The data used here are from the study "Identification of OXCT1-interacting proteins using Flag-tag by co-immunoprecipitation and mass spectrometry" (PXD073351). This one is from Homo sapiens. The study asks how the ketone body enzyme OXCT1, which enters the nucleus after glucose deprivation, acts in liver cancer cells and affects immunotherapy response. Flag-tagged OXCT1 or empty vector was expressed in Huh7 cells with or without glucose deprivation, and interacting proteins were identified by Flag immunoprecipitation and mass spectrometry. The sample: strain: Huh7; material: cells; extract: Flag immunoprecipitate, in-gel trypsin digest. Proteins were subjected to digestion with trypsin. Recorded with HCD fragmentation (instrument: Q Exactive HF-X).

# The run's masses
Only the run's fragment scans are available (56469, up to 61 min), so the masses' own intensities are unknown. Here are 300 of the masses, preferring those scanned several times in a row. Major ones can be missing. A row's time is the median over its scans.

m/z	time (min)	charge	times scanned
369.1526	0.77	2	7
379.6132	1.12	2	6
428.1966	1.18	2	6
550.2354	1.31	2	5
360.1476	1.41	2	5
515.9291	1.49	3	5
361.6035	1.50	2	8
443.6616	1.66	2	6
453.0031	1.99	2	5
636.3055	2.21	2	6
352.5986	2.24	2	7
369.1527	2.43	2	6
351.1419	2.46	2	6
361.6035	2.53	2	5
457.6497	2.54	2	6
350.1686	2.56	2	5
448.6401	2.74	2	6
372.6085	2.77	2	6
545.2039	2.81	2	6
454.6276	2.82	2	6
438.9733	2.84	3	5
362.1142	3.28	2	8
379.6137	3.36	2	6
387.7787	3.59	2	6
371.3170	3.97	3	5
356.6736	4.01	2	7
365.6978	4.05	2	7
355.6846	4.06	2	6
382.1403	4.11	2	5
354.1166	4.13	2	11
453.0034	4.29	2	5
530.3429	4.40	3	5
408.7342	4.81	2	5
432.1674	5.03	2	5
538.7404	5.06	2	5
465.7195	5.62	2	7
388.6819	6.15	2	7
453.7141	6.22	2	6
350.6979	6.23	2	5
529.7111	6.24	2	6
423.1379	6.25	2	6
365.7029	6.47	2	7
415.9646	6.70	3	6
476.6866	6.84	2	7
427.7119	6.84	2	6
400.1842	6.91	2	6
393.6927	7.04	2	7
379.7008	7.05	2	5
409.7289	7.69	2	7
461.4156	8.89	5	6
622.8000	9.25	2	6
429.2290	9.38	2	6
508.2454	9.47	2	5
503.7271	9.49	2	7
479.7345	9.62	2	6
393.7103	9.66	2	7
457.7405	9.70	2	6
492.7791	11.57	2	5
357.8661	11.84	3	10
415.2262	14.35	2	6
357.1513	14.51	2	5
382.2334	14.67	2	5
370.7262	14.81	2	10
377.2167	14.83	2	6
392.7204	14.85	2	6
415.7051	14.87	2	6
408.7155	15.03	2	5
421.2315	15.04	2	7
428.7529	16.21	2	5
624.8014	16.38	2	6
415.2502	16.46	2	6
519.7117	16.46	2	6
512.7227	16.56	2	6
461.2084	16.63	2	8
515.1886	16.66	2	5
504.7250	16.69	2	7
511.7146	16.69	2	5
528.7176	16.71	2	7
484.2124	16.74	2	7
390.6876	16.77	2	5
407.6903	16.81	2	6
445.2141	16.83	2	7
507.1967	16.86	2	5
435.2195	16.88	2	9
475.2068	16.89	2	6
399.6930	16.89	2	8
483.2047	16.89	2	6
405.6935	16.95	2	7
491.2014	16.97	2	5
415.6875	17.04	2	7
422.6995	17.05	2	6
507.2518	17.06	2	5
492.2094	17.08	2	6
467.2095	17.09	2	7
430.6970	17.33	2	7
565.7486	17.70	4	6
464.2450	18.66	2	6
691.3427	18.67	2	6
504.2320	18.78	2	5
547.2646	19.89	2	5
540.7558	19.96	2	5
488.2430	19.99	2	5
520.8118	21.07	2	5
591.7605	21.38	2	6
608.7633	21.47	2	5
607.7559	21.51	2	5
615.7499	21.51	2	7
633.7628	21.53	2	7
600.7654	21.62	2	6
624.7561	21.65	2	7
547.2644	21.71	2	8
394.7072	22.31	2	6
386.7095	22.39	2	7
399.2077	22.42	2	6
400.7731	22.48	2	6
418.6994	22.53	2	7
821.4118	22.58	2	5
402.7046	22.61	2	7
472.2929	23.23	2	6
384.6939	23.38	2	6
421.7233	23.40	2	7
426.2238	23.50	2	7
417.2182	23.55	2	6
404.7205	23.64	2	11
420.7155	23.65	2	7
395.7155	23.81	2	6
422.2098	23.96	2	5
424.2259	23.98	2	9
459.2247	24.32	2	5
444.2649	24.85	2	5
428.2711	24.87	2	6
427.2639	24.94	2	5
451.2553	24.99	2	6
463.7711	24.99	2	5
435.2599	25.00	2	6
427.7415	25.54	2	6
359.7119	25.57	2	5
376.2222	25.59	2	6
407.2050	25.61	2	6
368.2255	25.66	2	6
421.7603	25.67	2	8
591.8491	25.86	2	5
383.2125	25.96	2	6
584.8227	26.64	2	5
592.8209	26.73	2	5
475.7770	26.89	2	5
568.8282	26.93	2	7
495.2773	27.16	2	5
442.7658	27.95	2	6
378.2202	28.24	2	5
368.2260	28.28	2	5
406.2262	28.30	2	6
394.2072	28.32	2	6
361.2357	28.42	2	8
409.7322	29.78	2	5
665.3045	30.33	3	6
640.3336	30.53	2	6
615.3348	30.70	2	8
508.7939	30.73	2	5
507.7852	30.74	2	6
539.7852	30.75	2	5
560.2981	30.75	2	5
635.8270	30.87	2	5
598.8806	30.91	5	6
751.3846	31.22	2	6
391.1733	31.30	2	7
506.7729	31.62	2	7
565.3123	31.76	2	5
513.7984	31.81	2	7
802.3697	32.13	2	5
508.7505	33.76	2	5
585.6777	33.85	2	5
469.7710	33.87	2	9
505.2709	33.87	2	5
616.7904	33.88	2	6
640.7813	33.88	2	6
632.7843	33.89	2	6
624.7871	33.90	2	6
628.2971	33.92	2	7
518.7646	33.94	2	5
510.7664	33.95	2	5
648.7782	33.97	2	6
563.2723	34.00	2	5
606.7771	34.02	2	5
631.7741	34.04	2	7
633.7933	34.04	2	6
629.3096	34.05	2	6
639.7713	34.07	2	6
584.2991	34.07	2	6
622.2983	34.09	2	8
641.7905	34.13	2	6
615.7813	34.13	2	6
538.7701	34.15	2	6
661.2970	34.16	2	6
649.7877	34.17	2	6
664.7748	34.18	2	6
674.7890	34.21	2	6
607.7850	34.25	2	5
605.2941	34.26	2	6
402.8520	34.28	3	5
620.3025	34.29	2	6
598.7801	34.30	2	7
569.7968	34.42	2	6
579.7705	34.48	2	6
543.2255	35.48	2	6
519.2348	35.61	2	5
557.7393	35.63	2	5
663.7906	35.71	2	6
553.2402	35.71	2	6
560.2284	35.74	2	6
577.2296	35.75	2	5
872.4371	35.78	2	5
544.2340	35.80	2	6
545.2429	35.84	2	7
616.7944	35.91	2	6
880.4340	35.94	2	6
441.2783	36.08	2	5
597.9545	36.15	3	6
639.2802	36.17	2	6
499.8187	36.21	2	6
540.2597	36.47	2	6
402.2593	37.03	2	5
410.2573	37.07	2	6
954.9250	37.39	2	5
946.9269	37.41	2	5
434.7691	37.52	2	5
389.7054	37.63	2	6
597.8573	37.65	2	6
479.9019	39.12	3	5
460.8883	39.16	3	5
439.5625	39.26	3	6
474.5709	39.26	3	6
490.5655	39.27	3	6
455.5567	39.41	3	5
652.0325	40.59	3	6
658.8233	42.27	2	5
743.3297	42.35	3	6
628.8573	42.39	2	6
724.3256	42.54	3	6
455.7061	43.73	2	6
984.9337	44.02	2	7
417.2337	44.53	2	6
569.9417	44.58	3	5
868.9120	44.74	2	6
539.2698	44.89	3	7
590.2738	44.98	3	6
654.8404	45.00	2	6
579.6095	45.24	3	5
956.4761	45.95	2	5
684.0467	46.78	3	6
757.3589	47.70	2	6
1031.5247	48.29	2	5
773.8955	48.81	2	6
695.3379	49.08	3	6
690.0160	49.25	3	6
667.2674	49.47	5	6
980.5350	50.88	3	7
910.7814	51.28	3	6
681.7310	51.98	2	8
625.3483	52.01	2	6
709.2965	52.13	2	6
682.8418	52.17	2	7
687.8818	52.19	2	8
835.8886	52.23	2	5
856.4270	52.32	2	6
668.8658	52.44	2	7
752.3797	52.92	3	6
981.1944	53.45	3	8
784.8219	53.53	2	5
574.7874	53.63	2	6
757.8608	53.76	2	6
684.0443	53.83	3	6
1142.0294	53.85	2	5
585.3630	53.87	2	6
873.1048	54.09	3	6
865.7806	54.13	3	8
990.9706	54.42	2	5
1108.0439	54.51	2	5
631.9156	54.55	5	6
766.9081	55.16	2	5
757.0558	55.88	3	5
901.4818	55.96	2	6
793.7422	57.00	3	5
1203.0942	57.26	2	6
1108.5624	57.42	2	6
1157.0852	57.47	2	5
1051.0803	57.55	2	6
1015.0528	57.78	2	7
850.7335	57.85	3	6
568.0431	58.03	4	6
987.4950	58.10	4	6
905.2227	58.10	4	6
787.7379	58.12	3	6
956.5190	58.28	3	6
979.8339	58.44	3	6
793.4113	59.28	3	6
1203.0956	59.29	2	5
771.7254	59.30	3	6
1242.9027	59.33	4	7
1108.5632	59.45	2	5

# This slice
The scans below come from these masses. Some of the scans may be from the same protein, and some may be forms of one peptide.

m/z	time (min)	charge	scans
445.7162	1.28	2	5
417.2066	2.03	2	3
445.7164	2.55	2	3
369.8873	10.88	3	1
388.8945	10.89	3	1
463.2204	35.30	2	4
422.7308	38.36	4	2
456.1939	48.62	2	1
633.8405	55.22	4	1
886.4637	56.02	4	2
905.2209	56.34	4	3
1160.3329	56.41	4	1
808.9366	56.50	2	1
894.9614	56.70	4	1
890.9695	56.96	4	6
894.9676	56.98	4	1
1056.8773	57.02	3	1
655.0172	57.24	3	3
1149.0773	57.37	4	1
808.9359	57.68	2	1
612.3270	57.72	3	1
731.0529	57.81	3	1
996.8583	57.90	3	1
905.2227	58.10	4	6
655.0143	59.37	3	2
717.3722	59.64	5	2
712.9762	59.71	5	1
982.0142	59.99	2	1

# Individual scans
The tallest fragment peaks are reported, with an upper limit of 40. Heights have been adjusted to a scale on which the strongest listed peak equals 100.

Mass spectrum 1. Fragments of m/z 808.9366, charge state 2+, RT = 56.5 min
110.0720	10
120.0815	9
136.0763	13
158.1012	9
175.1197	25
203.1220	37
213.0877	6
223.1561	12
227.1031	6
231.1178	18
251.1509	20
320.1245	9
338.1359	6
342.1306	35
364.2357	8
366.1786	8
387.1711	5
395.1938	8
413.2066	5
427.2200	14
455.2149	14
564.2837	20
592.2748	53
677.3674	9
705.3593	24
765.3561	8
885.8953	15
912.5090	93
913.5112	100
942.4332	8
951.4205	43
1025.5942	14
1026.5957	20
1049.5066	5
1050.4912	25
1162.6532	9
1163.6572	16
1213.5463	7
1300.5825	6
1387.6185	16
Annotation: 175.1197 [y_1 +R]; 912.5090 [y_7]; 1025.5942 [y_8 +I]; 1162.6532 [y_9 +H]; 227.1031 [b_2 +PE]; 342.1306 [b_3 +D]; 455.2149 [b_4 +I]; 592.2748 [b_5 +H]; 705.3593 [b_6 +I]; 427.2200 [a_4]; 564.2837 [a_5]; 677.3674 [a_6]; 364.2357 [internal-IHI]; 366.1786 [internal-DIH]; 110.0720 [imm H]; 136.0763 [imm Y]; 913.5112 [y_7 M+1]
Peptide candidates:
#1 PEDIHIPQIYVHR (very high, 99%)
Protein: Succinyl-CoA:3-ketoacid coenzyme A transferase 1, mitochondrial (OXCT1, P55809)

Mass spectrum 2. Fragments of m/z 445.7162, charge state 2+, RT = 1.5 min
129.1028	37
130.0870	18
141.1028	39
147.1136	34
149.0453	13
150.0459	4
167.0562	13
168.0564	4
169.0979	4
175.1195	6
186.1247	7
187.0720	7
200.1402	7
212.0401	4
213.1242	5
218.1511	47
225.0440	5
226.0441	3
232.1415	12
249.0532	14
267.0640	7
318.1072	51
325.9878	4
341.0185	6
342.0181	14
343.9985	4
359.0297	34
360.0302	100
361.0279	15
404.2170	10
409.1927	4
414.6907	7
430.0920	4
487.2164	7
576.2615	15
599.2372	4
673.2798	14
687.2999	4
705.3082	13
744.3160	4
Annotation: 147.1136 [y_1 +K]; 218.1511 [y_2 +A]; 404.2170 [y_4 +GE]; 576.2615 [y_6 +GD]; 705.3082 [y_7 +E]; 487.2164 [b_4]; 673.2798 [b_6 +GE]; 744.3160 [b_7 +A]; 129.1028 [y_1-H2O]; 130.0870 [y_1-NH3]; 200.1402 [y_2-H2O]; 687.2999 [y_7-H2O]
Peptide candidates:
#1 K[Carbamidomethyl]EGDGEAK (low, 45%)
#2 [Carbamidomethyl]-KEGDGEAK (very low, 15%)
Protein: Succinyl-CoA:3-ketoacid coenzyme A transferase 1, mitochondrial (OXCT1, P55809), if the peptide is right

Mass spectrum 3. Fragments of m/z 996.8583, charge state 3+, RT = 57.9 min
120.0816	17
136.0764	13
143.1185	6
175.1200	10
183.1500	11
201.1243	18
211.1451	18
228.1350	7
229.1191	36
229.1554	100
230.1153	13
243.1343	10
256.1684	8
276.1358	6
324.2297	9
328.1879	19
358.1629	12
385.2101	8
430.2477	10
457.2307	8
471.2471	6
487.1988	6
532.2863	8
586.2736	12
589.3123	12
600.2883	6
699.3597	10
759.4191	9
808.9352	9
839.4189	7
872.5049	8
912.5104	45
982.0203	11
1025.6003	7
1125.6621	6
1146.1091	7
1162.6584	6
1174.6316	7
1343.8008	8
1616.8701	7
Relative to scan 1, this peptide measures about 1371.69 Da heavier. The peaks in common include scan 1's y_1, y_7, y_8 and y_9.
Annotation: 175.1200 [y_1 +R]; 912.5104 [y_7]; 1025.6003 [y_8 +I]; 1162.6584 [y_9 +H]; 1616.8701 [y_13]; 808.9352 [y_13 2+]; 982.0203 [y_17 2+]; 229.1191 [b_2 +VE]; 328.1879 [b_3 +V]; 457.2307 [b_4 +E]; 586.2736 [b_5 +E]; 699.3597 [b_6 +I]; 201.1243 [a_2]; 183.1500 [internal-IP-CO]; 211.1451 [internal-IP]; 243.1343 [internal-EI]; 276.1358 [internal-GAF]; 358.1629 [internal-EVE]; 385.2101 [internal-VDIG]; 471.2471 [internal-VEEI]; 120.0816 [imm F]; 136.0764 [imm Y]
Peptide candidates:
#1 VEVEEIVDIGAFAPEDIHIPQIYVHR (high, 90%)
Protein: Succinyl-CoA:3-ketoacid coenzyme A transferase 1, mitochondrial (OXCT1, P55809)

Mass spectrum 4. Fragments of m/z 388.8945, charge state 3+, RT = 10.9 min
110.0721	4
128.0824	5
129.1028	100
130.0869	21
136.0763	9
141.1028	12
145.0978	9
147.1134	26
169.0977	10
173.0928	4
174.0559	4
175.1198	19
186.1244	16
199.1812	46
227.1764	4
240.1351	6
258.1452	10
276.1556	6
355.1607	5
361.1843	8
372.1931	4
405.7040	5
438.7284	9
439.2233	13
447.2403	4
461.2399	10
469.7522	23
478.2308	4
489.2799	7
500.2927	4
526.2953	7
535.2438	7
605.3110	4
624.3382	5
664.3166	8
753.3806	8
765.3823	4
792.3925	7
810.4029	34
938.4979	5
Annotation: 147.1134 [y_1 +K]; 276.1556 [y_2 +E]; 439.2233 [y_3 +Y]; 624.3382 [y_4 +K[Carbamidomethyl]]; 753.3806 [y_5 +E]; 810.4029 [y_6 +G]; 405.7040 [y_6 2+]; 938.4979 [y_7 +K]; 469.7522 [y_7 2+]; 526.2953 [y_8 2+ +I]; 227.1764 [b_2 +LI]; 129.1028 [y_1-H2O]; 130.0869 [y_1-NH3]; 258.1452 [y_2-H2O]; 792.3925 [y_6-H2O]; 461.2399 [y_7-NH3 2+]; 199.1812 [a_2]; 186.1244 [internal-KG]; 478.2308 [internal-EK[Carbamidomethyl]Y]; 136.0763 [imm Y]
Peptide candidates:
#1 LIKGEK[Carbamidomethyl]YEK (moderate, 75%)
Protein: Succinyl-CoA:3-ketoacid coenzyme A transferase 1, mitochondrial (OXCT1, P55809), if the peptide is right

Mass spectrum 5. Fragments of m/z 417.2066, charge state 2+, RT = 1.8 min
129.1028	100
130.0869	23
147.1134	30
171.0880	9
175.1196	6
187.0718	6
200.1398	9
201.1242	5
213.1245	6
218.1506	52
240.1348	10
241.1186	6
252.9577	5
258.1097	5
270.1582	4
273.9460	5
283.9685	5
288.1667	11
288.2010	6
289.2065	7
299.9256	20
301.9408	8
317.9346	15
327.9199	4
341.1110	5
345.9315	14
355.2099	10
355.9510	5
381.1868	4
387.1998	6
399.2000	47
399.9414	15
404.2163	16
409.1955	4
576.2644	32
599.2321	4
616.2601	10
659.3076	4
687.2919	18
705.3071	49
Annotation: 147.1134 [y_1 +K]; 218.1506 [y_2 +A]; 404.2163 [y_4 +GE]; 576.2644 [y_6 +GD]; 705.3071 [y_7 +E]; 616.2601 [b_6]; 687.2919 [b_7 +A]; 129.1028 [y_1-H2O]; 130.0869 [y_1-NH3]; 200.1398 [y_2-H2O]; 201.1242 [y_2-NH3]; 240.1348 [b_2-H2O]; 241.1186 [b_2-NH3]; 599.2321 [b_6-NH3]; 187.0718 [internal-EG]; 258.1097 [internal-GEA]
Peptide candidates:
#1 KEGDGEAK (very high, 99%)
Protein: Succinyl-CoA:3-ketoacid coenzyme A transferase 1, mitochondrial (OXCT1, P55809)

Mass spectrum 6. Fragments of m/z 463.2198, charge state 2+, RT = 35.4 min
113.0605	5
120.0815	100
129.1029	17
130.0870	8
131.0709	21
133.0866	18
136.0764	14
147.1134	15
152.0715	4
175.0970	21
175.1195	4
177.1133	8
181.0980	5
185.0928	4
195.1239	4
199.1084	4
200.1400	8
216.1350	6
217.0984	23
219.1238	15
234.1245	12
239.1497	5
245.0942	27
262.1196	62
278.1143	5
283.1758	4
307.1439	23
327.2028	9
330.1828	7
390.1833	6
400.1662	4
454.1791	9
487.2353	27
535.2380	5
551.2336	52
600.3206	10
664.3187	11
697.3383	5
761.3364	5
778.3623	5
Annotation: 147.1134 [y_1 +K]; 307.1439 [y_2 +C[Carbamidomethyl]]; 454.1791 [y_3 +M[Oxidation]]; 551.2336 [y_4 +P]; 664.3187 [y_5 +L]; 778.3623 [y_6 +N]; 262.1196 [b_2 +FN]; 129.1029 [y_1-H2O]; 130.0870 [y_1-NH3]; 390.1833 [y_3-CH4SO]; 487.2353 [y_4-CH4SO]; 600.3206 [y_5-CH4SO]; 761.3364 [y_6-NH3]; 245.0942 [b_2-NH3]; 234.1245 [a_2]; 120.0815 [imm F]
Peptide candidates:
#1 FNLPM[Oxidation]C[Carbamidomethyl]K (high, 95%)
Protein: Succinyl-CoA:3-ketoacid coenzyme A transferase 1, mitochondrial (OXCT1, P55809)

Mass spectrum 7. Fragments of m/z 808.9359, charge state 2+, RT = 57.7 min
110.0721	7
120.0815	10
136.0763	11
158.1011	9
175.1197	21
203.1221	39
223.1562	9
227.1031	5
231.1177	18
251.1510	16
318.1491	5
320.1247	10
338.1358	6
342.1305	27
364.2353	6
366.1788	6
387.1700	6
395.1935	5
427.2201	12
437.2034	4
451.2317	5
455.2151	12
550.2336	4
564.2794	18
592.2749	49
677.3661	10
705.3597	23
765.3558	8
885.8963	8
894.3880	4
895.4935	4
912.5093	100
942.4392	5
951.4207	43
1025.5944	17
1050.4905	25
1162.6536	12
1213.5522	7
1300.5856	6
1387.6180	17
The same precursor as scan 1. Shared peaks include scan 1's b_3, b_4, b_5, b_6, y_1, y_7, y_8 and y_9.
Annotation: 175.1197 [y_1 +R]; 912.5093 [y_7]; 1025.5944 [y_8 +I]; 1162.6536 [y_9 +H]; 227.1031 [b_2 +PE]; 342.1305 [b_3 +D]; 455.2151 [b_4 +I]; 592.2749 [b_5 +H]; 705.3597 [b_6 +I]; 437.2034 [b_4-H2O]; 427.2201 [a_4]; 564.2794 [a_5]; 677.3661 [a_6]; 223.1562 [internal-IH-CO]; 251.1510 [internal-IH]; 364.2353 [internal-IHI]; 366.1788 [internal-DIH]; 110.0721 [imm H]; 136.0763 [imm Y]
Peptide candidates:
#1 PEDIHIPQIYVHR (very high, 99%)
Protein: Succinyl-CoA:3-ketoacid coenzyme A transferase 1, mitochondrial (OXCT1, P55809)

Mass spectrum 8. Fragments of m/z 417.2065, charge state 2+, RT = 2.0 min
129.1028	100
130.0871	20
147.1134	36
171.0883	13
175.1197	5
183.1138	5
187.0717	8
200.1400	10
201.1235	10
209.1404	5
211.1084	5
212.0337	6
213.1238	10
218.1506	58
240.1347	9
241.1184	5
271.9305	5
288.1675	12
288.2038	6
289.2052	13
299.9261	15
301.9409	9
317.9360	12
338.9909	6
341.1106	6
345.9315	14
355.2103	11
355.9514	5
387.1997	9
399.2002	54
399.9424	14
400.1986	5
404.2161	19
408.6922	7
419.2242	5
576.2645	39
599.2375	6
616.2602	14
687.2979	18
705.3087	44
The same precursor as scan 5 and at about the same time. The peaks in common include that scan's b_6, b_7, y_1, y_2, y_4, y_6 and y_7.
Annotation: 147.1134 [y_1 +K]; 218.1506 [y_2 +A]; 404.2161 [y_4 +GE]; 576.2645 [y_6 +GD]; 705.3087 [y_7 +E]; 616.2602 [b_6]; 687.2979 [b_7 +A]; 129.1028 [y_1-H2O]; 130.0871 [y_1-NH3]; 200.1400 [y_2-H2O]; 201.1235 [y_2-NH3]; 240.1347 [b_2-H2O]; 241.1184 [b_2-NH3]; 599.2375 [b_6-NH3]; 408.6922 [precursor-NH3 2+]; 187.0717 [internal-EG]
Peptide candidates:
#1 KEGDGEAK (very high, 99%)
Protein: Succinyl-CoA:3-ketoacid coenzyme A transferase 1, mitochondrial (OXCT1, P55809)

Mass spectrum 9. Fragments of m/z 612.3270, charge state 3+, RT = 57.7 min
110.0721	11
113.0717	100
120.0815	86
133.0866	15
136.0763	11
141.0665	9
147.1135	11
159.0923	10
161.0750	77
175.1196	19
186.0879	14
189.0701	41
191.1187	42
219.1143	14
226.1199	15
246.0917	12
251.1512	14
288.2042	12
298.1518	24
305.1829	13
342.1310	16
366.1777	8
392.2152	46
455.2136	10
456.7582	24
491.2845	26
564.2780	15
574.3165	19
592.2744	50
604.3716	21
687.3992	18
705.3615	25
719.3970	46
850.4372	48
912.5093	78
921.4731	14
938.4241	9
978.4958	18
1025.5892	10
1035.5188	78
Relative to scan 1, this peptide measures about 218.10 Da heavier. Recurring here: that scan's y_1, y_7 and y_8.
Annotation: 175.1196 [y_1 +R]; 574.3165 [y_4 +YVH]; 687.3992 [y_5 +I]; 912.5093 [y_7 +PQ]; 456.7582 [y_7 2+]; 1025.5892 [y_8 +I]; 219.1143 [b_2 +FA]; 298.1518 [b_3-H2O]; 191.1187 [a_2]; 342.1310 [internal-PED]; 366.1777 [internal-DIH]; 455.2136 [internal-PEDI]; 592.2744 [internal-PEDIH]; 705.3615 [internal-PEDIHI]; 110.0721 [imm H]; 120.0815 [imm F]; 136.0763 [imm Y]
Peptide candidates:
#1 FAPEDIHIPQIYVHR (high, 90%)
Protein: Succinyl-CoA:3-ketoacid coenzyme A transferase 1, mitochondrial (OXCT1, P55809)

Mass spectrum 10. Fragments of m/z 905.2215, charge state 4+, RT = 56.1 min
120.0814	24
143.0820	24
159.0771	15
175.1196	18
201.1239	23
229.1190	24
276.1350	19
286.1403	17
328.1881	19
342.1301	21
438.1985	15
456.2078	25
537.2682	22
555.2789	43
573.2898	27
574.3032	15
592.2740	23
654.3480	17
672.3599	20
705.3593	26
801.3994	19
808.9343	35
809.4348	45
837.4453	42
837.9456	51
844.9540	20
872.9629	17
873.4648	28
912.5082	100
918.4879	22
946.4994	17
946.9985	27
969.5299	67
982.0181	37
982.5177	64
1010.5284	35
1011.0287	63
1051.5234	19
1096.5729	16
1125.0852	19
Annotation: 175.1196 [y_1 +R]; 912.5082 [y_7]; 837.4453 [y_13 2+]; 872.9629 [y_14 2+ +A]; 946.4994 [y_15 2+ +F]; 982.0181 [y_16 2+ +A]; 1010.5284 [y_17 2+ +G]; 143.0820 [b_2 +AA]; 573.2898 [b_6]; 672.3599 [b_7 +V]; 801.3994 [b_8 +E]; 456.2078 [b_5-H2O]; 555.2789 [b_6-H2O]; 654.3480 [b_7-H2O]; 201.1239 [internal-TV]; 229.1190 [internal-VE]; 276.1350 [internal-GAF]; 286.1403 [internal-DIG]; 328.1881 [internal-VVE]; 342.1301 [internal-PED]; 120.0814 [imm F]; 837.9456 [y_13 2+ M+1]; 873.4648 [y_14 2+ M+1]; 946.9985 [y_15 2+ M+1]; 982.5177 [y_16 2+ M+1]; 1011.0287 [y_17 2+ M+1]
Peptide candidates:
#1 AAETTVVEVEEIVDIGAFAPEDIH[Carbamidomethyl]IPQIYVHR (very low, 20%)
#2 AAETTVVEVEEIVDIGAFAPE[Carbamidomethyl]DIHIPQIYVHR (very low, 10%)
Protein: Succinyl-CoA:3-ketoacid coenzyme A transferase 1, mitochondrial (OXCT1, P55809), if the peptide is right

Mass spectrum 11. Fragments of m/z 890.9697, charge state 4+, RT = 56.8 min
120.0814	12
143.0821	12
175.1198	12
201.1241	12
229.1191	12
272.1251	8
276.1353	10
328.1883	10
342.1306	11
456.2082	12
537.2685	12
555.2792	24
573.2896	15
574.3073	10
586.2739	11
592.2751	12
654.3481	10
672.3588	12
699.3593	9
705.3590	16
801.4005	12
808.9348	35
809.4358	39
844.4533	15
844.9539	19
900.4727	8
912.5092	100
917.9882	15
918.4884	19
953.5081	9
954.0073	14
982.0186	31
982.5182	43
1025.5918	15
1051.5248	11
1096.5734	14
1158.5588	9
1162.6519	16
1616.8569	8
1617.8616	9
Against scan 3, the neutral mass is about 572.30 Da heavier. The peaks in common include that scan's y_1, y_7, y_8, y_9, y_13, y_13 2+ and y_17 2+. Shifted by that mass: that scan's b_2 to 801.4005 (b_8 here), b_3 to 900.4727 (b_9 here), b_5 to 1158.5588 (b_11 here).
Annotation: 175.1198 [y_1 +R]; 574.3073 [y_4 +YVH]; 912.5092 [y_7 +PQI]; 1025.5918 [y_8 +I]; 1162.6519 [y_9 +H]; 1616.8569 [y_13]; 808.9348 [y_13 2+]; 844.4533 [y_14 2+ +A]; 917.9882 [y_15 2+ +F]; 953.5081 [y_16 2+ +A]; 982.0186 [y_17 2+ +G]; 143.0821 [b_2 +AA]; 272.1251 [b_3 +E]; 573.2896 [b_6 +TTV]; 672.3588 [b_7 +V]; 801.4005 [b_8 +E]; 900.4727 [b_9 +V]; 1158.5588 [b_11 +EE]; 456.2082 [b_5-H2O]; 555.2792 [b_6-H2O]; 654.3481 [b_7-H2O]; 201.1241 [internal-TV]; 229.1191 [internal-VE]; 276.1353 [internal-GAF]; 328.1883 [internal-VVE]; 342.1306 [internal-PED]; 592.2751 [internal-PEDIH]; 705.3590 [internal-PEDIHI]; 120.0814 [imm F]; 809.4358 [y_13 2+ M+1]; 844.9539 [y_14 2+ M+1]; 918.4884 [y_15 2+ M+1]; 954.0073 [y_16 2+ M+1]; 982.5182 [y_17 2+ M+1]; 1617.8616 [y_13 M+1]
Peptide candidates:
#1 AAETTVVEVEEIVDIGAFAPEDIHIPQIYVHR (very high, 99%)
Protein: Succinyl-CoA:3-ketoacid coenzyme A transferase 1, mitochondrial (OXCT1, P55809)

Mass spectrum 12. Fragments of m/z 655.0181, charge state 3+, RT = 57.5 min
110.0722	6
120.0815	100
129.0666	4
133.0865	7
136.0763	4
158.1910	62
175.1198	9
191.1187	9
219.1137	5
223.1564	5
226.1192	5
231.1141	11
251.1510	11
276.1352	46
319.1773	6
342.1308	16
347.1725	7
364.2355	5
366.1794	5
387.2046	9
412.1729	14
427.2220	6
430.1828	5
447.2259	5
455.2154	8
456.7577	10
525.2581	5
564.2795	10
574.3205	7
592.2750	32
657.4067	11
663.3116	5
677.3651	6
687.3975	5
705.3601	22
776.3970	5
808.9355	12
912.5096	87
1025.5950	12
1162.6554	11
Against scan 9, the neutral mass is about 128.07 Da heavier. Recurring here: scan 9's y_1, y_5, y_7, y_7 2+ and y_8.
Annotation: 175.1198 [y_1 +R]; 687.3975 [y_5]; 912.5096 [y_7 +PQ]; 456.7577 [y_7 2+]; 1025.5950 [y_8 +I]; 1162.6554 [y_9 +H]; 808.9355 [y_13 2+]; 129.0666 [b_2 +GA]; 276.1352 [b_3 +F]; 347.1725 [b_4 +A]; 319.1773 [a_4]; 191.1187 [internal-AF-CO]; 219.1137 [internal-AF]; 223.1564 [internal-IH-CO]; 226.1192 [internal-PQ]; 251.1510 [internal-IH]; 342.1308 [internal-PED]; 364.2355 [internal-IHI]; 366.1794 [internal-DIH]; 387.2046 [internal-AFAP]; 455.2154 [internal-PEDI]; 592.2750 [internal-PEDIH]; 705.3601 [internal-PEDIHI]; 110.0722 [imm H]; 120.0815 [imm F]; 136.0763 [imm Y]
Peptide candidates:
#1 GAFAPEDIHIPQIYVHR (very high, 99%)
Protein: Succinyl-CoA:3-ketoacid coenzyme A transferase 1, mitochondrial (OXCT1, P55809)

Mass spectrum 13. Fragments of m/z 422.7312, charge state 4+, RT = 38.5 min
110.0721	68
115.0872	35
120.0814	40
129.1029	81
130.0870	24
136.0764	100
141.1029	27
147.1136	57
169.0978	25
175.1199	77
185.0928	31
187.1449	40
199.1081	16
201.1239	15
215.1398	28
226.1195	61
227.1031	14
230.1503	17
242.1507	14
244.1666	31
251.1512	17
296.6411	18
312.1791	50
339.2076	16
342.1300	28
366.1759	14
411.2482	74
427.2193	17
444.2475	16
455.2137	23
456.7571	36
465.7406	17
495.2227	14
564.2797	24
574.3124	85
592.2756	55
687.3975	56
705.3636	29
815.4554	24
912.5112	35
Relative to scan 9, this peptide measures about 147.06 Da lighter. The peaks in common include scan 9's y_1, y_4, y_5, y_7 and y_7 2+.
Annotation: 175.1199 [y_1 +R]; 312.1791 [y_2 +H]; 411.2482 [y_3 +V]; 574.3124 [y_4 +Y]; 687.3975 [y_5 +I]; 815.4554 [y_6 +Q]; 912.5112 [y_7 +P]; 456.7571 [y_7 2+]; 169.0978 [b_2 +AP]; 141.1029 [a_2]; 199.1081 [internal-PE-CO]; 226.1195 [internal-PQ]; 227.1031 [internal-PE]; 242.1507 [internal-QI]; 251.1512 [internal-IH]; 342.1300 [internal-PED]; 366.1759 [internal-DIH]; 455.2137 [internal-PEDI]; 495.2227 [internal-EDIH]; 592.2756 [internal-PEDIH]; 705.3636 [internal-PEDIHI]; 110.0721 [imm H]; 136.0764 [imm Y]
Peptide candidates:
#1 APEDIHIPQIYVHR (very high, 99%)
Protein: Succinyl-CoA:3-ketoacid coenzyme A transferase 1, mitochondrial (OXCT1, P55809)

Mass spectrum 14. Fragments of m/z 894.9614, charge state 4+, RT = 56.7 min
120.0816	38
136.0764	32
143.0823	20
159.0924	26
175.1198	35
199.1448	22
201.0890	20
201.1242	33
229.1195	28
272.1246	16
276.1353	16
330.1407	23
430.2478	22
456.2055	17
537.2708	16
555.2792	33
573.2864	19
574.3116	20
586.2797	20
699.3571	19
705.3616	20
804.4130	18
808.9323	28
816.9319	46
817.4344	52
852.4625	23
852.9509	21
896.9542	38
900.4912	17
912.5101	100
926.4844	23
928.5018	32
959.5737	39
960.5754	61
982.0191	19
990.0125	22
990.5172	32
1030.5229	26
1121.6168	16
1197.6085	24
Annotation: 175.1198 [y_1 +R]; 574.3116 [y_4 +YVH]; 912.5101 [y_7 +PQI]; 816.9319 [y_13 2+]; 990.0125 [y_17 2+]; 143.0823 [b_2 +AA]; 272.1246 [b_3 +E]; 573.2864 [b_6 +TTV]; 555.2792 [b_6-H2O]; 276.1353 [internal-GAF]; 120.0816 [imm F]; 136.0764 [imm Y]; 817.4344 [y_13 2+ M+1]; 990.5172 [y_17 2+ M+1]
Peptide candidates:
#1 AAETTVVEVEEIVDIGAFAP[Oxidation]EDIHIPQIYVHR (very low, 20%)
#2 AAETTVVEVEEIVDIGAFAPEDIH[Oxidation]IPQIYVHR (very low, 15%)
Protein: Succinyl-CoA:3-ketoacid coenzyme A transferase 1, mitochondrial (OXCT1, P55809), if the peptide is right

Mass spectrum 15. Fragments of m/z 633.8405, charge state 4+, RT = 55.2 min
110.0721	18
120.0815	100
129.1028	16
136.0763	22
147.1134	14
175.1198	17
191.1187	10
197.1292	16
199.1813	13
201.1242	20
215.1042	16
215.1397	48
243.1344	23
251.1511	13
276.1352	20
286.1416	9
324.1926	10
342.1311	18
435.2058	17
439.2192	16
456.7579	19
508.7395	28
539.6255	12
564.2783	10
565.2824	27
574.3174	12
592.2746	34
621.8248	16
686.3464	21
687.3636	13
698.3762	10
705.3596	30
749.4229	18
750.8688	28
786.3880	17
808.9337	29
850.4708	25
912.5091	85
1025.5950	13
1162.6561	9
Relative to scan 3, this peptide measures about 456.22 Da lighter. The peaks in common include that scan's y_1, y_7, y_8, y_9 and y_13 2+. Moved by the same mass: scan 3's b_6 to 243.1344 (b_2 here).
Annotation: 175.1198 [y_1 +R]; 574.3174 [y_4 +YVH]; 912.5091 [y_7 +PQI]; 456.7579 [y_7 2+]; 1025.5950 [y_8 +I]; 1162.6561 [y_9 +H]; 808.9337 [y_13 2+]; 539.6255 [y_13 3+]; 243.1344 [b_2 +EI]; 698.3762 [b_7]; 324.1926 [b_3-H2O]; 439.2192 [b_4-H2O]; 215.1397 [a_2]; 215.1042 [internal-VD]; 251.1511 [internal-IH]; 276.1352 [internal-GAF]; 286.1416 [internal-DIG]; 342.1311 [internal-PED]; 592.2746 [internal-PEDIH]; 705.3596 [internal-PEDIHI]; 110.0721 [imm H]; 120.0815 [imm F]; 136.0763 [imm Y]
Peptide candidates:
#1 EIVDIGAFAPEDIHIPQIYVHR (high, 90%)
Protein: Succinyl-CoA:3-ketoacid coenzyme A transferase 1, mitochondrial (OXCT1, P55809)

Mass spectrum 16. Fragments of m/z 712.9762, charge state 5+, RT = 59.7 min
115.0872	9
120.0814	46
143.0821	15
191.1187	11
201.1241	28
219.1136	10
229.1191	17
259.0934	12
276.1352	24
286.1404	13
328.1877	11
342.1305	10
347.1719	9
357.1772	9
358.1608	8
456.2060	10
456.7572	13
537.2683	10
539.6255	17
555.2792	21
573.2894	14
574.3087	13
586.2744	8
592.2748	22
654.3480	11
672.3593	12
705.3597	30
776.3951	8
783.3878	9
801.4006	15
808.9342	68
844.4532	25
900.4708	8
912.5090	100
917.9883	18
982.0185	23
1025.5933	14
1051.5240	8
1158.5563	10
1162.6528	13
The same neutral mass as scan 11, at another charge, but 3 min later. The peaks in common include scan 11's y_4, y_7, y_8, y_9, y_13 2+, y_14 2+, y_15 2+ and y_17 2+.
Annotation: 574.3087 [y_4]; 912.5090 [y_7 +PQI]; 456.7572 [y_7 2+]; 1025.5933 [y_8 +I]; 1162.6528 [y_9 +H]; 808.9342 [y_13 2+]; 539.6255 [y_13 3+]; 844.4532 [y_14 2+ +A]; 917.9883 [y_15 2+ +F]; 982.0185 [y_17 2+ +GA]; 143.0821 [b_2 +AA]; 573.2894 [b_6]; 672.3593 [b_7 +V]; 801.4006 [b_8 +E]; 900.4708 [b_9 +V]; 1158.5563 [b_11 +EE]; 456.2060 [b_5-H2O]; 555.2792 [b_6-H2O]; 654.3480 [b_7-H2O]; 783.3878 [b_8-H2O]; 115.0872 [a_2]; 191.1187 [internal-AF-CO]; 201.1241 [internal-TV]; 219.1136 [internal-AF]; 229.1191 [internal-VE]; 259.0934 [internal-EE]; 276.1352 [internal-GAF]; 286.1404 [internal-DIG]; 328.1877 [internal-VVE]; 342.1305 [internal-PED]; 347.1719 [internal-GAFA]; 357.1772 [internal-DIGA]; 358.1608 [internal-EVE]; 592.2748 [internal-PEDIH]; 705.3597 [internal-PEDIHI]; 120.0814 [imm F]
Peptide candidates:
#1 AAETTVVEVEEIVDIGAFAPEDIHIPQIYVHR (high, 90%)
Protein: Succinyl-CoA:3-ketoacid coenzyme A transferase 1, mitochondrial (OXCT1, P55809)

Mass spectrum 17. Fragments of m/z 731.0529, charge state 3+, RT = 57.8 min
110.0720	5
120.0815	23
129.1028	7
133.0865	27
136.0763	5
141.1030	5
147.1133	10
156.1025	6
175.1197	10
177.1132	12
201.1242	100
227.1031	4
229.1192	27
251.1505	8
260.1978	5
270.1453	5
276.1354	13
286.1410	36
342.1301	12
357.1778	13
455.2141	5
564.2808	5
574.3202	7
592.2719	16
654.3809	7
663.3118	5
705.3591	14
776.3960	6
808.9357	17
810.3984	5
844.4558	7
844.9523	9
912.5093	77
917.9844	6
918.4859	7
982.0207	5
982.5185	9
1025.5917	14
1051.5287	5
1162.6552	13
Compared with scan 12, the neutral mass is about 228.10 Da heavier. Recurring here: scan 12's y_1, y_7, y_8, y_9 and y_13 2+. Moved by the same mass: that scan's b_2 to 357.1778 (b_4 here).
Annotation: 175.1197 [y_1 +R]; 912.5093 [y_7]; 1025.5917 [y_8 +I]; 1162.6552 [y_9 +H]; 808.9357 [y_13 2+]; 844.4558 [y_14 2+ +A]; 917.9844 [y_15 2+ +F]; 982.0207 [y_17 2+ +GA]; 229.1192 [b_2 +DI]; 286.1410 [b_3 +G]; 357.1778 [b_4 +A]; 201.1242 [a_2]; 227.1031 [internal-PE]; 251.1505 [internal-IH]; 276.1354 [internal-GAF]; 342.1301 [internal-PED]; 455.2141 [internal-PEDI]; 592.2719 [internal-PEDIH]; 705.3591 [internal-PEDIHI]; 110.0720 [imm H]; 120.0815 [imm F]; 136.0763 [imm Y]; 844.9523 [y_14 2+ M+1]; 918.4859 [y_15 2+ M+1]; 982.5185 [y_17 2+ M+1]
Peptide candidates:
#1 DIGAFAPEDIHIPQIYVHR (very high, 99%)
Protein: Succinyl-CoA:3-ketoacid coenzyme A transferase 1, mitochondrial (OXCT1, P55809)

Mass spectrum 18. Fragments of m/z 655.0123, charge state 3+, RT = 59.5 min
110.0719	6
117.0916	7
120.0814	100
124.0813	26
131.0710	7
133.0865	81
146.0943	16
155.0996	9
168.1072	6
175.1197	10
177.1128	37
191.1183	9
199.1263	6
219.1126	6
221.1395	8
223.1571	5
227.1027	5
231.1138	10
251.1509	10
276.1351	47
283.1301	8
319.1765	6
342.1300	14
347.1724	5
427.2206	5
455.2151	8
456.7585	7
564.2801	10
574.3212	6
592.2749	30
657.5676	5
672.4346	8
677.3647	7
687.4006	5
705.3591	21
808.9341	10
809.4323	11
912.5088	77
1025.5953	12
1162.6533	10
The same precursor as scan 12, but 2 min later. Shared peaks include scan 12's b_4, y_1, y_5, y_7, y_7 2+, y_8, y_9 and y_13 2+.
Annotation: 175.1197 [y_1 +R]; 687.4006 [y_5]; 912.5088 [y_7 +PQ]; 456.7585 [y_7 2+]; 1025.5953 [y_8 +I]; 1162.6533 [y_9 +H]; 808.9341 [y_13 2+]; 276.1351 [b_3 +GAF]; 347.1724 [b_4 +A]; 319.1765 [a_4]; 191.1183 [internal-AF-CO]; 219.1126 [internal-AF]; 223.1571 [internal-IH-CO]; 227.1027 [internal-PE]; 251.1509 [internal-IH]; 342.1300 [internal-PED]; 455.2151 [internal-PEDI]; 592.2749 [internal-PEDIH]; 705.3591 [internal-PEDIHI]; 110.0719 [imm H]; 120.0814 [imm F]; 809.4323 [y_13 2+ M+1]
Peptide candidates:
#1 GAFAPEDIHIPQIYVHR (high, 90%)
Protein: Succinyl-CoA:3-ketoacid coenzyme A transferase 1, mitochondrial (OXCT1, P55809)

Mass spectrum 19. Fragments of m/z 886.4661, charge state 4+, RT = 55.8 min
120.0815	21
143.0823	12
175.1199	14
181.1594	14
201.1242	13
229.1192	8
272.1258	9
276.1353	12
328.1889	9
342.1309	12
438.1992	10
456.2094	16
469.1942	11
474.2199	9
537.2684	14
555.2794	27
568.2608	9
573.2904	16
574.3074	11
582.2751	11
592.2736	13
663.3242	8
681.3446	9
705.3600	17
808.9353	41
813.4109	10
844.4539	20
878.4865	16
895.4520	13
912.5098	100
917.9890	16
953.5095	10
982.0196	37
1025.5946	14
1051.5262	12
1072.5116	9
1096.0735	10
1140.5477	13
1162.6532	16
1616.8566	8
Annotation: none
Peptide candidates: unknown

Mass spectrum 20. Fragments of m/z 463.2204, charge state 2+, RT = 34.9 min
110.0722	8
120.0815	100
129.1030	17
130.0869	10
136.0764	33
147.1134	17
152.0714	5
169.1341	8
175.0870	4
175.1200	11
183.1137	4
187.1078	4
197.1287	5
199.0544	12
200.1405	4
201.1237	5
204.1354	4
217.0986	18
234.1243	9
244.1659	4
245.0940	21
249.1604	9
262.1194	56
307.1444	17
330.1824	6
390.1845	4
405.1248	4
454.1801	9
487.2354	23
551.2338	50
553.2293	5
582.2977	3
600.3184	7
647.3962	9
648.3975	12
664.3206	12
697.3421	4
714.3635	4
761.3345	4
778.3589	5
Same precursor as scan 6. Recurring here: that scan's b_2, y_1, y_2, y_3, y_4, y_5 and y_6.
Annotation: 147.1134 [y_1 +K]; 307.1444 [y_2 +C[Carbamidomethyl]]; 454.1801 [y_3 +M[Oxidation]]; 551.2338 [y_4 +P]; 664.3206 [y_5 +L]; 778.3589 [y_6 +N]; 262.1194 [b_2 +FN]; 129.1030 [y_1-H2O]; 130.0869 [y_1-NH3]; 390.1845 [y_3-CH4SO]; 487.2354 [y_4-CH4SO]; 600.3184 [y_5-CH4SO]; 714.3635 [y_6-CH4SO]; 761.3345 [y_6-NH3]; 245.0940 [b_2-NH3]; 234.1243 [a_2]; 405.1248 [internal-PM[Oxidation]C[Carbamidomethyl]]; 120.0815 [imm F]
Peptide candidates:
#1 FNLPM[Oxidation]C[Carbamidomethyl]K (high, 95%)
Protein: Succinyl-CoA:3-ketoacid coenzyme A transferase 1, mitochondrial (OXCT1, P55809)

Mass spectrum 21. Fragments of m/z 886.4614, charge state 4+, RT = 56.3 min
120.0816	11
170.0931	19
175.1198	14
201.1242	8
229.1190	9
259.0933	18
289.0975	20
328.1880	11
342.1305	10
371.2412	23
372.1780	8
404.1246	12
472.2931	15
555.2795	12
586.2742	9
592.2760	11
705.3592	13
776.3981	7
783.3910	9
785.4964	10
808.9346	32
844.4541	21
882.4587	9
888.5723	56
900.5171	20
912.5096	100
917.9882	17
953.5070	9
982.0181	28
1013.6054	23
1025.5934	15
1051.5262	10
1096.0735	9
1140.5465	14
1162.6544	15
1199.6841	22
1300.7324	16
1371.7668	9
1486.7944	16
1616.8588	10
Annotation: 175.1198 [y_1 +R]; 912.5096 [y_7]; 1025.5934 [y_8 +I]; 1162.6544 [y_9 +H]; 1616.8588 [y_13]; 808.9346 [y_13 2+]; 844.4541 [y_14 2+ +A]; 917.9882 [y_15 2+ +F]; 953.5070 [y_16 2+ +A]; 982.0181 [y_17 2+ +G]; 1096.0735 [y_19 2+ +DI]; 555.2795 [b_6]; 783.3910 [b_8 +VE]; 882.4587 [b_9 +V]; 1140.5465 [b_11 +EE]; 201.1242 [internal-VE-CO]; 229.1190 [internal-VE]; 259.0933 [internal-EE]; 328.1880 [internal-VVE]; 342.1305 [internal-PED]; 372.1780 [internal-EEI]; 592.2760 [internal-PEDIH]; 705.3592 [internal-PEDIHI]; 120.0816 [imm F]
Peptide candidates:
#1 AAETT[Dehydrated]VVEVEEIVDIGAFAPEDIHIPQIYVHR (very low, 10%)
#2 AAET[Dehydrated]TVVEVEEIVDIGAFAPEDIHIPQIYVHR (very low, 10%)
#3 AAETTVVE[Dehydrated]VEEIVDIGAFAPEDIHIPQIYVHR (very low, 5%)
#4 AAE[Dehydrated]TTVVEVEEIVDIGAFAPEDIHIPQIYVHR (very low, 5%)
Protein: Succinyl-CoA:3-ketoacid coenzyme A transferase 1, mitochondrial (OXCT1, P55809), if the peptide is right

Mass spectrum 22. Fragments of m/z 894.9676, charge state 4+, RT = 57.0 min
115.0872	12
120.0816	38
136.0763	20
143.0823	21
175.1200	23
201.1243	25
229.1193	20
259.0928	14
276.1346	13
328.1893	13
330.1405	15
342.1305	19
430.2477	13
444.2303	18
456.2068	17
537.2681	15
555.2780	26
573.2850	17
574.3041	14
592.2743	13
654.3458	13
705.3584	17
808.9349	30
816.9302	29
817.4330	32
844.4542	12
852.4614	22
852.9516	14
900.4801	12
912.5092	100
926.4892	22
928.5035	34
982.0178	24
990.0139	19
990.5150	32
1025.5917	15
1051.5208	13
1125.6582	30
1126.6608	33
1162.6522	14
Annotation: none
Peptide candidates: none found

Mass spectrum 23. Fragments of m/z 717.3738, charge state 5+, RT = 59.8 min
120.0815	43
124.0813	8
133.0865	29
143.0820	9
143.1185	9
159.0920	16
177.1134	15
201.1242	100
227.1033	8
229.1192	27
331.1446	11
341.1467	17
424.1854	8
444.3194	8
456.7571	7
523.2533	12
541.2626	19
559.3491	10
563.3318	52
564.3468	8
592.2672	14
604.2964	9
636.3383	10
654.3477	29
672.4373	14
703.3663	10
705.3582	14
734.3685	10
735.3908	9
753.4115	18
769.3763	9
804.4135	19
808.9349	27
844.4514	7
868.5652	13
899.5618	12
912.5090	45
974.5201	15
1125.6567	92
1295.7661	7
Annotation: 912.5090 [y_7]; 456.7571 [y_7 2+]; 808.9349 [y_13 2+]; 844.4514 [y_14 2+ +A]; 143.0820 [b_2 +AA]; 654.3477 [b_7-H2O]; 705.3582 [internal-PEDIHI]; 120.0815 [imm F]
Peptide candidates:
#1 AAETTVVEVEEIVDIGAFAPEDIHIPQIYVHR with a sodium ion in place of a proton (+21.982 Da) (unlocalised) (low, 40%)
Protein: Succinyl-CoA:3-ketoacid coenzyme A transferase 1, mitochondrial (OXCT1, P55809), if the peptide is right

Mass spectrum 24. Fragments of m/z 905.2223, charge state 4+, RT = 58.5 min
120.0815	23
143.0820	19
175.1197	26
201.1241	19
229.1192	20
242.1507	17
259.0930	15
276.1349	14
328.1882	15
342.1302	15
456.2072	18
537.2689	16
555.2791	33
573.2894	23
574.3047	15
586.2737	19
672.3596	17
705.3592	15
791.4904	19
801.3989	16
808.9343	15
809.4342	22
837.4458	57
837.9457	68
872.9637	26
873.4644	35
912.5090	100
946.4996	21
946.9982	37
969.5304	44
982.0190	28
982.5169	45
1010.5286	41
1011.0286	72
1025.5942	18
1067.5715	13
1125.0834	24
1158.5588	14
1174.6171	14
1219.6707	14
Annotation: 175.1197 [y_1 +R]; 912.5090 [y_7]; 1025.5942 [y_8 +I]; 1219.6707 [y_9 +H[Carbamidomethyl]]; 837.4458 [y_13 2+]; 872.9637 [y_14 2+ +A]; 946.4996 [y_15 2+ +F]; 982.0190 [y_16 2+ +A]; 1010.5286 [y_17 2+ +G]; 143.0820 [b_2 +AA]; 573.2894 [b_6]; 672.3596 [b_7 +V]; 801.3989 [b_8 +E]; 1158.5588 [b_11 +VEE]; 456.2072 [b_5-H2O]; 555.2791 [b_6-H2O]; 201.1241 [internal-TV]; 229.1192 [internal-VE]; 242.1507 [internal-QI]; 259.0930 [internal-EE]; 276.1349 [internal-GAF]; 328.1882 [internal-VVE]; 342.1302 [internal-PED]; 120.0815 [imm F]; 837.9457 [y_13 2+ M+1]; 873.4644 [y_14 2+ M+1]; 946.9982 [y_15 2+ M+1]; 982.5169 [y_16 2+ M+1]; 1011.0286 [y_17 2+ M+1]
Peptide candidates:
#1 AAETTVVEVEEIVDIGAFAPEDIH[Carbamidomethyl]IPQIYVHR (very low, 35%)
Protein: Succinyl-CoA:3-ketoacid coenzyme A transferase 1, mitochondrial (OXCT1, P55809), if the peptide is right

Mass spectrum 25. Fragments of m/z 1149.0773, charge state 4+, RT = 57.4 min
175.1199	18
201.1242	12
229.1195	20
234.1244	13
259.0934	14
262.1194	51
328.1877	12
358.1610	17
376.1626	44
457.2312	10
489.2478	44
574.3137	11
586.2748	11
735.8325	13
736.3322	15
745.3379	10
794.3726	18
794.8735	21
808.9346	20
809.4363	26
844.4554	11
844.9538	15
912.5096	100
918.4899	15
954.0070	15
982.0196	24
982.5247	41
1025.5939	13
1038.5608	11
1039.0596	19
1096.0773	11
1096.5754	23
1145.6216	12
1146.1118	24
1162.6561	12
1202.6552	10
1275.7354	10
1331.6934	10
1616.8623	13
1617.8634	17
Annotation: none
Peptide candidates: no peptide assigned

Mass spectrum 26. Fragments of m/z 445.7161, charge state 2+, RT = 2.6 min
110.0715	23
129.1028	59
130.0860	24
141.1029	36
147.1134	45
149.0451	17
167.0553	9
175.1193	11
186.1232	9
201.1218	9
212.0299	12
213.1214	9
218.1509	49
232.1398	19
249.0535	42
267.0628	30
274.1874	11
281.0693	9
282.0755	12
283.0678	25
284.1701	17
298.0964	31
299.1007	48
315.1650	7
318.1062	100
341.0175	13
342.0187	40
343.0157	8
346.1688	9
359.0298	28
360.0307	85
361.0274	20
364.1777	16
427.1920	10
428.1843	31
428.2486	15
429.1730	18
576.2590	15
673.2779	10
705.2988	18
Annotation: 147.1134 [y_1 +K]; 218.1509 [y_2 +A]; 576.2590 [y_6]; 705.2988 [y_7 +E]; 315.1650 [b_2 +K[Carbamidomethyl]E]; 673.2779 [b_6]; 129.1028 [y_1-H2O]; 130.0860 [y_1-NH3]; 201.1218 [y_2-NH3]
Peptide candidates:
#1 K[Carbamidomethyl]EGDGEAK (very low, 20%)
#2 [Carbamidomethyl]-KEGDGEAK (very low, 15%)
Protein: Succinyl-CoA:3-ketoacid coenzyme A transferase 1, mitochondrial (OXCT1, P55809), if the peptide is right

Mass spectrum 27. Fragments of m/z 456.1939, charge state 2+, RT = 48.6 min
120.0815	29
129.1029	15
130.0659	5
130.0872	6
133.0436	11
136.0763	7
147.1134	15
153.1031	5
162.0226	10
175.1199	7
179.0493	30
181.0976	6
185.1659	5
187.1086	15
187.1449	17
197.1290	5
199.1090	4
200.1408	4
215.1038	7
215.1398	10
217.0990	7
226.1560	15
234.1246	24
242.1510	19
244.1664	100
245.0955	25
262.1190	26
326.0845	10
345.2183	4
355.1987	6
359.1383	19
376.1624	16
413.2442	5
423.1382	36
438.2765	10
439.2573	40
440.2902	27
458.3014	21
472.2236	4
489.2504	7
Annotation: 179.0493 [y_1 +C[Carbamidomethyl]]; 326.0845 [y_2 +M[Oxidation]]; 423.1382 [y_3 +P]; 262.1190 [b_2 +NF]; 376.1624 [b_3 +N]; 489.2504 [b_4 +L]; 245.0955 [b_2-NH3]; 359.1383 [b_3-NH3]; 472.2236 [b_4-NH3]; 234.1246 [a_2]; 120.0815 [imm F]; 133.0436 [imm C(cam)]
Peptide candidates:
#1 NFNLPM[Oxidation]C[Carbamidomethyl] (very high, 98%)
Protein: Succinyl-CoA:3-ketoacid coenzyme A transferase 1, mitochondrial (OXCT1, P55809)

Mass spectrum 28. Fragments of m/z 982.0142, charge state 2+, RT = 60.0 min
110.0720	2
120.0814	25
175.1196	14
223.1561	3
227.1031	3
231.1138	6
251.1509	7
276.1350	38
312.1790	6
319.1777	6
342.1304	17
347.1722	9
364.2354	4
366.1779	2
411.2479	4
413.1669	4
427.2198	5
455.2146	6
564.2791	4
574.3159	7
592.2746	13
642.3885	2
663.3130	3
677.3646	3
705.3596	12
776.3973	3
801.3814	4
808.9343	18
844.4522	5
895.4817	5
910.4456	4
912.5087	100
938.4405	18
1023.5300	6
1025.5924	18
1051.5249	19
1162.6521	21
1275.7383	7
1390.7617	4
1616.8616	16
The same neutral mass as scan 18, in a different charge state and at about the same time. The peaks in common include scan 18's b_3, b_4, y_1, y_7, y_8, y_9 and y_13 2+.
Annotation: 175.1196 [y_1 +R]; 312.1790 [y_2 +H]; 411.2479 [y_3 +V]; 574.3159 [y_4 +Y]; 912.5087 [y_7 +PQI]; 1025.5924 [y_8 +I]; 1162.6521 [y_9 +H]; 1275.7383 [y_10 +I]; 1390.7617 [y_11 +D]; 1616.8616 [y_13 +PE]; 808.9343 [y_13 2+]; 844.4522 [y_14 2+ +A]; 276.1350 [b_3 +GAF]; 347.1722 [b_4 +A]; 801.3814 [b_8]; 938.4405 [b_9 +H]; 1051.5249 [b_10 +I]; 895.4817 [y_7-NH3]; 319.1777 [a_4]; 910.4456 [a_9]; 1023.5300 [a_10]; 223.1561 [internal-IH-CO]; 227.1031 [internal-PE]; 251.1509 [internal-IH]; 342.1304 [internal-PED]; 364.2354 [internal-IHI]; 366.1779 [internal-DIH]; 413.1669 [internal-APED]; 455.2146 [internal-PEDI]; 592.2746 [internal-PEDIH]; 705.3596 [internal-PEDIHI]; 110.0720 [imm H]; 120.0814 [imm F]
Peptide candidates:
#1 GAFAPEDIHIPQIYVHR (very high, 99%)
Protein: Succinyl-CoA:3-ketoacid coenzyme A transferase 1, mitochondrial (OXCT1, P55809)

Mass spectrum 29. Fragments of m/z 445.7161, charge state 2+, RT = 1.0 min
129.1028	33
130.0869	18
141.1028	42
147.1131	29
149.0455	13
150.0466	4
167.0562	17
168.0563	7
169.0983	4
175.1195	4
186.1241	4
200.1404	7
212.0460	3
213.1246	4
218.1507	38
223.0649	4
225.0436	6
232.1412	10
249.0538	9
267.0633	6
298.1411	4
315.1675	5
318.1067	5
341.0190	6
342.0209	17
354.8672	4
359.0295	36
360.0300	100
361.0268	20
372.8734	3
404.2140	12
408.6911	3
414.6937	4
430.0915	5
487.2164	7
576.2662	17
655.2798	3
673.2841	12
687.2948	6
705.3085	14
Relative to scan 5, the neutral mass is about 57.02 Da heavier. Recurring here: that scan's y_1, y_2, y_4, y_6 and y_7. Moved by the same mass: scan 5's b_6 to 673.2841.
Annotation: 147.1131 [y_1 +K]; 218.1507 [y_2 +A]; 404.2140 [y_4 +GE]; 576.2662 [y_6 +GD]; 705.3085 [y_7 +E]; 315.1675 [b_2 +K[Carbamidomethyl]E]; 487.2164 [b_4 +GD]; 673.2841 [b_6 +GE]; 129.1028 [y_1-H2O]; 130.0869 [y_1-NH3]; 200.1404 [y_2-H2O]; 687.2948 [y_7-H2O]; 298.1411 [b_2-NH3]
Peptide candidates:
#1 K[Carbamidomethyl]EGDGEAK (low, 55%)
#2 [Carbamidomethyl]-KEGDGEAK (very low, 35%)
Protein: Succinyl-CoA:3-ketoacid coenzyme A transferase 1, mitochondrial (OXCT1, P55809)

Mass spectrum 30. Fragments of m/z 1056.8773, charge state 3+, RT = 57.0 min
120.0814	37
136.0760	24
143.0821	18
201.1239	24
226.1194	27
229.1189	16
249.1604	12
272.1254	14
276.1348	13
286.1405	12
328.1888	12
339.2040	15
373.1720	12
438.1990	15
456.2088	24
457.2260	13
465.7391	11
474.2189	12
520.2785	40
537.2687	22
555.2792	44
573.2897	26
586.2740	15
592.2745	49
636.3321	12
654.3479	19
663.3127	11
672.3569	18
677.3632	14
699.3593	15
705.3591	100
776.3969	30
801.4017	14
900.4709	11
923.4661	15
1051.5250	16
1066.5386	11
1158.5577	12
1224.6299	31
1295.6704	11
Compared with scan 16, the neutral mass is about 392.23 Da lighter. The peaks in common include scan 16's b_2, b_6, b_7, b_8, b_9 and b_11. Moved by the same mass: scan 16's y_7 to 520.2785 (y_4 here).
Annotation: 520.2785 [y_4]; 1224.6299 [y_10]; 1295.6704 [y_11 +A]; 143.0821 [b_2 +AA]; 272.1254 [b_3 +E]; 373.1720 [b_4 +T]; 474.2189 [b_5 +T]; 573.2897 [b_6 +V]; 672.3569 [b_7 +V]; 801.4017 [b_8 +E]; 900.4709 [b_9 +V]; 1158.5577 [b_11 +EE]; 456.2088 [b_5-H2O]; 555.2792 [b_6-H2O]; 654.3479 [b_7-H2O]; 201.1239 [internal-TV]; 226.1194 [internal-PQ]; 229.1189 [internal-VE]; 276.1348 [internal-GAF]; 286.1405 [internal-DIG]; 328.1888 [internal-VVE]; 339.2040 [internal-IPQ]; 592.2745 [internal-PEDIH]; 705.3591 [internal-PEDIHI]; 120.0814 [imm F]; 136.0760 [imm Y]
Peptide candidates:
#1 AAETTVVEVEEIVDIGAFAPEDIHIPQIY (high, 90%)
Protein: Succinyl-CoA:3-ketoacid coenzyme A transferase 1, mitochondrial (OXCT1, P55809)

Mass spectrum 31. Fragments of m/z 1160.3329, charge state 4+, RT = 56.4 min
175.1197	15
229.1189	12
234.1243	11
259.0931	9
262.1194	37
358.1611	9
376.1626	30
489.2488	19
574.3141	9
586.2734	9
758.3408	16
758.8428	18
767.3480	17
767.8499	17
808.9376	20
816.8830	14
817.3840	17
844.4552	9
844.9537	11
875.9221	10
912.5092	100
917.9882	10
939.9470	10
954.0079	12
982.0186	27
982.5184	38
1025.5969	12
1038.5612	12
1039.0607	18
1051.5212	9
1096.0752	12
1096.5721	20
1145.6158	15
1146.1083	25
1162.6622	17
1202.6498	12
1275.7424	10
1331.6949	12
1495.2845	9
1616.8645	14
Annotation: none
Peptide candidates: none found

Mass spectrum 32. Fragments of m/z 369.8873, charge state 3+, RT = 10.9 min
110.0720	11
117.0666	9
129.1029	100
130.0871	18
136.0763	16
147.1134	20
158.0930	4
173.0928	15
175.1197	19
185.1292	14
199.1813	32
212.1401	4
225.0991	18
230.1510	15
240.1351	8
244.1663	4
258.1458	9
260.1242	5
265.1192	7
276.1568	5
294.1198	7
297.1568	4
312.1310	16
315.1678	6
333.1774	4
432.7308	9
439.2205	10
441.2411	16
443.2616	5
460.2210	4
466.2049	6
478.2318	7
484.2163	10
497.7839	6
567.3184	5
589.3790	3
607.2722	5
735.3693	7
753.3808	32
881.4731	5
Annotation: 147.1134 [y_1 +K]; 276.1568 [y_2 +E]; 439.2205 [y_3 +Y]; 567.3184 [y_4 +K]; 753.3808 [y_6 +GE]; 881.4731 [y_7 +K]; 441.2411 [y_7 2+]; 497.7839 [y_8 2+ +I]; 129.1029 [y_1-H2O]; 130.0871 [y_1-NH3]; 258.1458 [y_2-H2O]; 735.3693 [y_6-H2O]; 432.7308 [y_7-NH3 2+]; 199.1813 [a_2]; 297.1568 [internal-KGE-H2O]; 315.1678 [internal-KGE]; 443.2616 [internal-KGEK]; 478.2318 [internal-GEKY]; 136.0763 [imm Y]
Peptide candidates:
#1 LIKGEKYEK (very high, 99%)
Protein: Succinyl-CoA:3-ketoacid coenzyme A transferase 1, mitochondrial (OXCT1, P55809)

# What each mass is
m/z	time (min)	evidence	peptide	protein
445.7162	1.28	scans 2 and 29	K[Carbamidomethyl]EGDGEAK (site uncertain)	OXCT1
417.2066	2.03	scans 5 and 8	KEGDGEAK	OXCT1
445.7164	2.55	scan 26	K[Carbamidomethyl]EGDGEAK (only a guess)	OXCT1, if the peptide is right
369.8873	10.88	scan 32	LIKGEKYEK	OXCT1
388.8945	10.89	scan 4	LIKGEK[Carbamidomethyl]YEK (uncertain)	OXCT1, if the peptide is right
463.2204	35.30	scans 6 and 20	FNLPM[Oxidation]C[Carbamidomethyl]K	OXCT1
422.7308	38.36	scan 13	APEDIHIPQIYVHR	OXCT1
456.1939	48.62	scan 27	NFNLPM[Oxidation]C[Carbamidomethyl]	OXCT1
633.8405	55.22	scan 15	EIVDIGAFAPEDIHIPQIYVHR	OXCT1
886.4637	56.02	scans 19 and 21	AAETT[Dehydrated]VVEVEEIVDIGAFAPEDIHIPQIYVHR (only a guess)	OXCT1, if the peptide is right
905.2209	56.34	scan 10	AAETTVVEVEEIVDIGAFAPEDIH[Carbamidomethyl]IPQIYVHR (only a guess)	OXCT1, if the peptide is right
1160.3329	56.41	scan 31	not assigned	-
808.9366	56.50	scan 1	PEDIHIPQIYVHR	OXCT1
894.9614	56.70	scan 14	AAETTVVEVEEIVDIGAFAP[Oxidation]EDIHIPQIYVHR (only a guess)	OXCT1, if the peptide is right
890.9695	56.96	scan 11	AAETTVVEVEEIVDIGAFAPEDIHIPQIYVHR	OXCT1
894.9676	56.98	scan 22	not assigned	-
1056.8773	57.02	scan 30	AAETTVVEVEEIVDIGAFAPEDIHIPQIY	OXCT1
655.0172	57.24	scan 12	GAFAPEDIHIPQIYVHR	OXCT1
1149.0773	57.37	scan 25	not assigned	-
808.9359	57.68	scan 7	PEDIHIPQIYVHR	OXCT1
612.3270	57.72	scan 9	FAPEDIHIPQIYVHR	OXCT1
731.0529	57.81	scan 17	DIGAFAPEDIHIPQIYVHR	OXCT1
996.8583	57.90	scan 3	VEVEEIVDIGAFAPEDIHIPQIYVHR	OXCT1
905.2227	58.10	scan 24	AAETTVVEVEEIVDIGAFAPEDIH[Carbamidomethyl]IPQIYVHR (only a guess)	OXCT1, if the peptide is right
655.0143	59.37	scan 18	GAFAPEDIHIPQIYVHR	OXCT1
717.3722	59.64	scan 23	AAETTVVEVEEIVDIGAFAPEDIHIPQIYVHR with a sodium ion in place of a proton (+21.982 Da); the site is not settled (only a guess)	OXCT1, if the peptide is right
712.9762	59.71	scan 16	AAETTVVEVEEIVDIGAFAPEDIHIPQIYVHR	OXCT1
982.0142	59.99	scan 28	GAFAPEDIHIPQIYVHR	OXCT1

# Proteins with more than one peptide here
- Scans 1, 3, 5, 6, 7, 8, 9, 11, 12, 13, 15, 16, 17, 18, 20, 27, 28, 29, 30 and 32: 13 peptides of Succinyl-CoA:3-ketoacid coenzyme A transferase 1, mitochondrial (OXCT1, P55809). These scans cover residues 229-277 and 286-293 of its 520 residues. Scans 2, 4, 10, 14, 21, 23, 24 and 26 may belong here too.